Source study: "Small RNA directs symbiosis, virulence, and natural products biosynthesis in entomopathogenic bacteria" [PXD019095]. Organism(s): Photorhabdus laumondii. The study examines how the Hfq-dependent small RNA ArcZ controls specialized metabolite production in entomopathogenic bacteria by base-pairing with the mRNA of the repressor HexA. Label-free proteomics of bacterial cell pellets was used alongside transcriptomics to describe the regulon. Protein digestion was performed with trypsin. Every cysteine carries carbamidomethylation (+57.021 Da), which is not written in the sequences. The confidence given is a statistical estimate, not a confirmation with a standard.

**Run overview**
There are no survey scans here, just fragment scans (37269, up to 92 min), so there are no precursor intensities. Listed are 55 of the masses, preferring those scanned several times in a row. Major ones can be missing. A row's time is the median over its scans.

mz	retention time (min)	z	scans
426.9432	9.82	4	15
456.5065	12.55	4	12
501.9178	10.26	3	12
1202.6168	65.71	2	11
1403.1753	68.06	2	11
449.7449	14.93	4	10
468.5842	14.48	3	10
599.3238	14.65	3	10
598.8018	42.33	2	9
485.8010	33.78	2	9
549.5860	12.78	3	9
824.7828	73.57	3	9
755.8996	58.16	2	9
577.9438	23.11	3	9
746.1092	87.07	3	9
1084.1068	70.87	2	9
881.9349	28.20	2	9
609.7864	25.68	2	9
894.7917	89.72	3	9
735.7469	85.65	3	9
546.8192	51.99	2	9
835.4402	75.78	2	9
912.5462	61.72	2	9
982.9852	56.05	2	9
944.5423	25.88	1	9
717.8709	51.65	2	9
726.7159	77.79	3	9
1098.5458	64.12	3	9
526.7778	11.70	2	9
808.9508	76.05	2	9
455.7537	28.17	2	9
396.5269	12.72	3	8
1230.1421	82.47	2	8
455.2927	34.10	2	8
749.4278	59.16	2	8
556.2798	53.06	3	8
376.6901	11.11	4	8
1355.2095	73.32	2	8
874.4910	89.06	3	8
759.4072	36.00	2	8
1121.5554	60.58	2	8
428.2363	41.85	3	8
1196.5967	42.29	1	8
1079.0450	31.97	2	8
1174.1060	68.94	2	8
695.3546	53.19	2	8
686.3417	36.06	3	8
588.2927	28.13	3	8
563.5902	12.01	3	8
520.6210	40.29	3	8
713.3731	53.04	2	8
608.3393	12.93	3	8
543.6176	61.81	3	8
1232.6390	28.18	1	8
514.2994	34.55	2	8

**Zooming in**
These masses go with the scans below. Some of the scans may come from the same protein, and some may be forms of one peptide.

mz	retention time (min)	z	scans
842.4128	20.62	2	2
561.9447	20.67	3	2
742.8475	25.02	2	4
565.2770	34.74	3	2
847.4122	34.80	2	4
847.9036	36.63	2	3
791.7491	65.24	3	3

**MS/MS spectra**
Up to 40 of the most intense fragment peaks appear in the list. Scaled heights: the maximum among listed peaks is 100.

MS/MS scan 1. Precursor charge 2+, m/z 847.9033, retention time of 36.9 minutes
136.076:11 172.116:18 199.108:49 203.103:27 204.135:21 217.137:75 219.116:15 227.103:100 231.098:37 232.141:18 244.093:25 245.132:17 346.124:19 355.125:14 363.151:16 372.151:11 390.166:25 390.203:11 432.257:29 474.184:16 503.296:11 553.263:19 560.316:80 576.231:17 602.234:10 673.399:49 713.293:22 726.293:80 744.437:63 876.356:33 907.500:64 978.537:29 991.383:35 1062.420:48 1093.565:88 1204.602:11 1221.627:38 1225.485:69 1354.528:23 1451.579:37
Explained peaks: {"136.076": "immonium Y", "203.103": "a2", "231.098": "b2", "232.141": "y2", "244.093": "internal DQ", "346.124": "b3", "372.151": "internal DQQ", "432.257": "y4", "474.184": "b4", "503.296": "y5", "560.316": "y6", "673.399": "y7", "744.437": "y8", "907.500": "y9", "978.537": "y10", "1093.565": "y11", "1204.602": "y12-NH3", "1221.627": "y12"}
Top hit: TEDQQN(deam)AYALGASLGR
Assignment confidence: 99%
Also possible: n/a

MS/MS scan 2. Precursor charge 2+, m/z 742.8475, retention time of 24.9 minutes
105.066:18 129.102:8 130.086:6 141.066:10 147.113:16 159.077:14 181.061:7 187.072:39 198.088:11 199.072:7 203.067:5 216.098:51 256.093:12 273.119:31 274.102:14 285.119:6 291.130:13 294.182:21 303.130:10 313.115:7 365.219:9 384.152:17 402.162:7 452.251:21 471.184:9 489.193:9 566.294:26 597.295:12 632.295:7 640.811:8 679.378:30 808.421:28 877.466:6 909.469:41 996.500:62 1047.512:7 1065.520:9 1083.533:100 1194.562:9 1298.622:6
Explained peaks: {"129.102": "y1-H2O", "130.086": "y1-NH3", "147.113": "y1", "159.077": "a2", "187.072": "b2", "198.088": "internal SQ-H2O", "203.067": "internal DS", "216.098": "internal SQ", "256.093": "b3-H2O", "273.119": "internal NSA", "274.102": "b3", "285.119": "internal SQS-H2O", "294.182": "y2", "303.130": "internal SQS", "365.219": "y3", "384.152": "b4-H2O", "402.162": "b4", "452.251": "y4", "471.184": "b5-H2O", "489.193": "b5", "566.294": "y5", "597.295": "y11-H2O++", "640.811": "y12-H2O++", "679.378": "y6", "808.421": "y7", "909.469": "y8", "996.500": "y9", "1065.520": "y10-H2O", "1083.533": "y10", "1194.562": "y11-NH3", "1298.622": "y12"}
Top hit: ADSQSSTELNSAFK
Assignment confidence: 99%
Also possible: n/a

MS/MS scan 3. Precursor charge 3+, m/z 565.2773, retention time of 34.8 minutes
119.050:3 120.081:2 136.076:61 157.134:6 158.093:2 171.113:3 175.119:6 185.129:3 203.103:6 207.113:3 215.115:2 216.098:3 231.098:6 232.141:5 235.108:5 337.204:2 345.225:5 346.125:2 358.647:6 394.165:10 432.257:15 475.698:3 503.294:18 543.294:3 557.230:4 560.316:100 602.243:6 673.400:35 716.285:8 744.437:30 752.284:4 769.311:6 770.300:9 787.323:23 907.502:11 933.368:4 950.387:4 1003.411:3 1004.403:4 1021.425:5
Compared with scan 1, this peptide measures about 0.98 Da lighter. Shared peaks include scan 1's b3, y2, y4, y5, y6, y7, y8 and y9.
Explained peaks: {"136.076": "immonium Y", "157.134": "internal AL-CO", "158.093": "y1-NH3", "171.113": "internal LG", "175.119": "y1", "185.129": "internal AL", "203.103": "a2", "207.113": "internal AY-CO", "215.115": "y2-NH3", "216.098": "internal GAS", "231.098": "b2", "232.141": "y2", "235.108": "internal AY", "337.204": "y7++", "345.225": "y3", "346.125": "b3", "432.257": "y4", "503.294": "y5", "543.294": "y6-NH3", "560.316": "y6", "602.243": "b5", "673.400": "y7", "716.285": "b6", "744.437": "y8", "769.311": "b7-H2O", "770.300": "b7-NH3", "787.323": "b7", "907.502": "y9", "933.368": "b8-NH3", "950.387": "b8", "1003.411": "b9-H2O", "1004.403": "b9-NH3", "1021.425": "b9"}
Top hit: TEDQQNAYALGASLGR
Assignment confidence: 99%
Also possible: n/a

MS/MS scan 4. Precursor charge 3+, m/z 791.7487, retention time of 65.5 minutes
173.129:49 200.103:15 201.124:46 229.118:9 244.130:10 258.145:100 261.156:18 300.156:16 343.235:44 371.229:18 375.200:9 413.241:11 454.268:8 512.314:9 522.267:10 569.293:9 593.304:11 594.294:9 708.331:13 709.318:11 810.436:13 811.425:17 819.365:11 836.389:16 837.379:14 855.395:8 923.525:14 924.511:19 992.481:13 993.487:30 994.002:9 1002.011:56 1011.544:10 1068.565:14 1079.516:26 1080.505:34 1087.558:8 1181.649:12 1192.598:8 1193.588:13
Explained peaks: {"173.129": "a2", "201.124": "b2", "229.118": "internal LD", "244.130": "y2-NH3", "258.145": "b3", "261.156": "y2", "343.235": "a4", "371.229": "b4", "375.200": "y3", "454.268": "internal PLDK", "522.267": "y4", "569.293": "internal PLDKD", "593.304": "y5", "708.331": "y6", "819.365": "y7-NH3", "836.389": "y7", "837.379": "y7 M+1", "992.481": "y9", "993.487": "y18-NH3++", "994.002": "y18-NH3++ M+1", "1002.011": "y18++", "1068.565": "b10", "1079.516": "y10", "1080.505": "y10 M+1", "1181.649": "b11", "1192.598": "y11"}
Top hit: SLGIPLDKDQ(deam)LLSGVQDAFNNK
Assignment confidence: 90%
Also possible: n/a

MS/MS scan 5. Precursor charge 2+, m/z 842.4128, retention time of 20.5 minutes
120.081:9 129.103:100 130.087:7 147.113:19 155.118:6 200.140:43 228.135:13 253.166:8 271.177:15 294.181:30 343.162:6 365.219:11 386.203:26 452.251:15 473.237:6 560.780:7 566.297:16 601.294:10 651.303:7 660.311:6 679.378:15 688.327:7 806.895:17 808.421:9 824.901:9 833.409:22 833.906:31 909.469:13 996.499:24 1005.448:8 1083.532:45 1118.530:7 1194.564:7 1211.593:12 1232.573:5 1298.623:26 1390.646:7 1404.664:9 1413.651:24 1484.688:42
Compared with scan 2, this peptide measures about 199.13 Da heavier. The peaks in common include that scan's y4, y5, y6, y7, y8, y9, y10 and y12. Shifted by that mass: scan 2's b2 to 386.203 (b4 here), b3 to 473.237 (b5 here), b4 to 601.294 (b6 here), b5 to 688.327 (b7 here).
Explained peaks: {"120.081": "immonium F", "129.103": "y1-H2O", "130.087": "y1-NH3", "147.113": "y1", "200.140": "b2", "228.135": "internal LN", "253.166": "b3-H2O", "271.177": "b3", "294.181": "y2", "365.219": "y3", "386.203": "b4", "452.251": "y4", "473.237": "b5", "566.297": "y5", "601.294": "b6", "651.303": "b13-H2O++", "660.311": "b13++", "679.378": "y6", "688.327": "b7", "806.895": "y15++", "808.421": "y7", "833.409": "precursor-H2O++", "833.906": "precursor-NH3++", "909.469": "y8", "996.499": "y9", "1005.448": "b10", "1083.532": "y10", "1118.530": "b11", "1194.564": "y11-NH3", "1211.593": "y11", "1232.573": "b12", "1298.623": "y12", "1390.646": "b14", "1413.651": "y13", "1484.688": "y14"}
Top hit: AKADSQSSTELNSAFK
Assignment confidence: 99%
Also possible: n/a

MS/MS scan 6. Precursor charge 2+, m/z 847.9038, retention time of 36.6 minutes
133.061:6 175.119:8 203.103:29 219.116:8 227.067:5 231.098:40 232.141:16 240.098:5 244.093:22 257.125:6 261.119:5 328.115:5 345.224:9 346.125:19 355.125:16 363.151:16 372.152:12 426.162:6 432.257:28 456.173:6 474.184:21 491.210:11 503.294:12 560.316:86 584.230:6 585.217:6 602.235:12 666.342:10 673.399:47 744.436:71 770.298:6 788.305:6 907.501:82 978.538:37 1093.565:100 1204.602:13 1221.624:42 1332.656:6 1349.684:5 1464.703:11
The same precursor as scan 1 and at about the same time. The peaks in common include scan 1's y5, y6, y7, y8, y9, y10, y11 and y12.
Explained peaks: {"175.119": "y1", "203.103": "a2", "231.098": "b2", "232.141": "y2", "244.093": "internal DQ", "257.125": "internal QQ", "328.115": "b3-H2O", "345.224": "y3", "346.125": "b3", "372.152": "internal DQQ", "432.257": "y4", "456.173": "b4-H2O", "474.184": "b4", "503.294": "y5", "560.316": "y6", "584.230": "b5-H2O", "585.217": "b5-NH3", "666.342": "y13-H2O++", "673.399": "y7", "744.436": "y8", "770.298": "b7-H2O", "788.305": "b7", "907.501": "y9", "978.538": "y10", "1093.565": "y11", "1204.602": "y12-NH3", "1221.624": "y12", "1332.656": "y13-NH3", "1349.684": "y13", "1464.703": "y14"}
Top hit: TEDQQN(deam)AYALGASLGR
Assignment confidence: 99%
Also possible: n/a

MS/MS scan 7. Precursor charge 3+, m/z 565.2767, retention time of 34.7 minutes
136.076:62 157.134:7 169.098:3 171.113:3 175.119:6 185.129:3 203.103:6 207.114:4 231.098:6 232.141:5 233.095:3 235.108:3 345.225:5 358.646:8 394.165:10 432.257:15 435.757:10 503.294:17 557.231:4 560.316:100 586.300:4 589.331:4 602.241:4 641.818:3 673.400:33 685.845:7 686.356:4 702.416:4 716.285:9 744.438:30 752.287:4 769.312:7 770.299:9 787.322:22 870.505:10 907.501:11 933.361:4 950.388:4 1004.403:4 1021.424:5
Same precursor as scan 3 and at about the same time. Recurring here: that scan's y2, y3, y4, y5, y6, y7, y8 and y9.
Explained peaks: {"136.076": "immonium Y", "157.134": "internal AL-CO", "171.113": "internal LG", "175.119": "y1", "185.129": "internal AL", "203.103": "a2", "207.114": "internal AY-CO", "231.098": "b2", "232.141": "y2", "235.108": "internal AY", "345.225": "y3", "432.257": "y4", "503.294": "y5", "560.316": "y6", "602.241": "b5", "673.400": "y7", "716.285": "b6", "744.438": "y8", "769.312": "b7-H2O", "770.299": "b7-NH3", "787.322": "b7", "907.501": "y9", "933.361": "b8-NH3", "950.388": "b8", "1004.403": "b9-NH3", "1021.424": "b9"}
Top hit: TEDQQNAYALGASLGR
Assignment confidence: 99%
Also possible: n/a

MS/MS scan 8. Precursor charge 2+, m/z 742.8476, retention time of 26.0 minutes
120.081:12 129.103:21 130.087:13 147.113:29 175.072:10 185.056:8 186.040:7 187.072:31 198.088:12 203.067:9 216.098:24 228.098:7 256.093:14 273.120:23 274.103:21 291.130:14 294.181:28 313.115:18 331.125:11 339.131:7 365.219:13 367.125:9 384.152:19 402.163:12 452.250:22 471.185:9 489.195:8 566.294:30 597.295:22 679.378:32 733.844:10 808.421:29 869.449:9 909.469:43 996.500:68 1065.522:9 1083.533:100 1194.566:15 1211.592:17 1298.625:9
Same precursor as scan 2. Shared peaks include that scan's y4, y5, y6, y7, y8, y9, y10 and y12.
Explained peaks: {"120.081": "immonium F", "129.103": "y1-H2O", "130.087": "y1-NH3", "147.113": "y1", "175.072": "internal SS", "185.056": "internal DS-H2O", "187.072": "b2", "198.088": "internal SQ-H2O", "203.067": "internal DS", "216.098": "internal SQ", "256.093": "b3-H2O", "273.120": "internal NSA", "274.103": "b3", "294.181": "y2", "313.115": "internal DSQ-H2O", "331.125": "internal DSQ", "365.219": "y3", "384.152": "b4-H2O", "402.163": "b4", "452.250": "y4", "471.185": "b5-H2O", "489.195": "b5", "566.294": "y5", "597.295": "y11-H2O++", "679.378": "y6", "733.844": "precursor-H2O++", "808.421": "y7", "909.469": "y8", "996.500": "y9", "1065.522": "y10-H2O", "1083.533": "y10", "1194.566": "y11-NH3", "1211.592": "y11", "1298.625": "y12"}
Top hit: ADSQSSTELNSAFK
Assignment confidence: 99%
Also possible: n/a

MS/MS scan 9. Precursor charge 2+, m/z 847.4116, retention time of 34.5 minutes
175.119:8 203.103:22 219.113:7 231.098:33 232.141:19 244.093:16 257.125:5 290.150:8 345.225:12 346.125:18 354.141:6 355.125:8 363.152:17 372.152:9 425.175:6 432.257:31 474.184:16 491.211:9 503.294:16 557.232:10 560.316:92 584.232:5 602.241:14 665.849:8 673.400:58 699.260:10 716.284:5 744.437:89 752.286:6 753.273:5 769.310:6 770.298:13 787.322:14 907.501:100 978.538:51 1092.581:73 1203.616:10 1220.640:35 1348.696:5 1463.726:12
The same neutral mass as scan 7, in a different charge state and at about the same time. Shared peaks include scan 7's y2, y3, y4, y5, y6, y7, y8 and y9.
Explained peaks: {"175.119": "y1", "203.103": "a2", "231.098": "b2", "232.141": "y2", "244.093": "internal DQ", "257.125": "internal QQ", "345.225": "y3", "346.125": "b3", "372.152": "internal DQQ", "432.257": "y4", "474.184": "b4", "503.294": "y5", "560.316": "y6", "584.232": "b5-H2O", "602.241": "b5", "665.849": "y13-H2O++", "673.400": "y7", "699.260": "b6-NH3", "716.284": "b6", "744.437": "y8", "769.310": "b7-H2O", "770.298": "b7-NH3", "787.322": "b7", "907.501": "y9", "978.538": "y10", "1092.581": "y11", "1203.616": "y12-NH3", "1220.640": "y12", "1348.696": "y13", "1463.726": "y14"}
Top hit: TEDQQNAYALGASLGR
Assignment confidence: 99%
Also possible: n/a

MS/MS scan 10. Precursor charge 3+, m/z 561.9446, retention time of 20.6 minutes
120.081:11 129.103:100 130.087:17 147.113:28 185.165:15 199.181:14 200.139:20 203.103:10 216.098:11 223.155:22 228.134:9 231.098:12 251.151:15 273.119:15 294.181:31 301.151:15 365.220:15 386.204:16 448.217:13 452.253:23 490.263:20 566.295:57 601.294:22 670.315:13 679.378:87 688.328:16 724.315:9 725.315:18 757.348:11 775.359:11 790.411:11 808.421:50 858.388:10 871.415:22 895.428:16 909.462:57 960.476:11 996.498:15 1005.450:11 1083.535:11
Same neutral mass as scan 5, at another charge and at about the same time. The peaks in common include that scan's y3, y4, y5, y6, y7, y8, y9 and y10.
Explained peaks: {"120.081": "immonium F", "129.103": "y1-H2O", "130.087": "y1-NH3", "147.113": "y1", "200.139": "b2", "203.103": "internal TE-CO", "216.098": "internal SQ", "228.134": "internal LN", "231.098": "internal TE", "273.119": "internal NSA", "294.181": "y2", "301.151": "b6++", "365.220": "y3", "386.204": "b4", "452.253": "y4", "566.295": "y5", "601.294": "b6", "670.315": "b7-H2O", "679.378": "y6", "688.328": "b7", "757.348": "b8-H2O", "775.359": "b8", "790.411": "y7-H2O", "808.421": "y7", "909.462": "y8", "996.498": "y9", "1005.450": "b10", "1083.535": "y10"}
Top hit: AKADSQSSTELNSAFK
Assignment confidence: 99%
Also possible: n/a

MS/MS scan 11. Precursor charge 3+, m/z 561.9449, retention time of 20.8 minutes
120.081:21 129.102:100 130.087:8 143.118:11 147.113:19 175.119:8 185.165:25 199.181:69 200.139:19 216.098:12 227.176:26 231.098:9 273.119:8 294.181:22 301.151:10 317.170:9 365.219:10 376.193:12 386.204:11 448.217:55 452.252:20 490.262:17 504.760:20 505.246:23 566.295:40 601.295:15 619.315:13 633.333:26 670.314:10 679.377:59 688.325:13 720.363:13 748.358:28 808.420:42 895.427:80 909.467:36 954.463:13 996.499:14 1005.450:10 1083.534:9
The same precursor as scan 10 and at about the same time. The peaks in common include that scan's y3, y4, y5, y6, y7, y8, y9 and y10.
Explained peaks: {"120.081": "immonium F", "129.102": "y1-H2O", "130.087": "y1-NH3", "147.113": "y1", "200.139": "b2", "216.098": "internal SQ", "231.098": "internal TE", "273.119": "internal NSA", "294.181": "y2", "301.151": "b6++", "365.219": "y3", "386.204": "b4", "452.252": "y4", "566.295": "y5", "601.295": "b6", "670.314": "b7-H2O", "679.377": "y6", "688.325": "b7", "808.420": "y7", "909.467": "y8", "996.499": "y9", "1005.450": "b10", "1083.534": "y10"}
Top hit: AKADSQSSTELNSAFK
Assignment confidence: 99%
Also possible: n/a

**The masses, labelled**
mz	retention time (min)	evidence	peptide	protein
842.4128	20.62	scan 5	AKADSQSSTELNSAFK	fkpA
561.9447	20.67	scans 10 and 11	AKADSQSSTELNSAFK	fkpA
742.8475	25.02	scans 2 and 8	ADSQSSTELNSAFK	fkpA
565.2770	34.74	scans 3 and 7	TEDQQNAYALGASLGR	fkpA
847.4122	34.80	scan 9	TEDQQNAYALGASLGR	fkpA
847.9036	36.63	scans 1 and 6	TEDQQN(deam)AYALGASLGR	fkpA
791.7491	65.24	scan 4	SLGIPLDKDQ(deam)LLSGVQDAFNNK	fkpA

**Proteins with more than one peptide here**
- Scans 1, 2, 3, 4, 5, 6, 7, 8, 9, 10 and 11: 4 peptides of Peptidyl-prolyl cis-trans isomerase (fkpA, A0A6L9JSC1). These scans cover residues 26-57 and 68-89 of its 254 residues.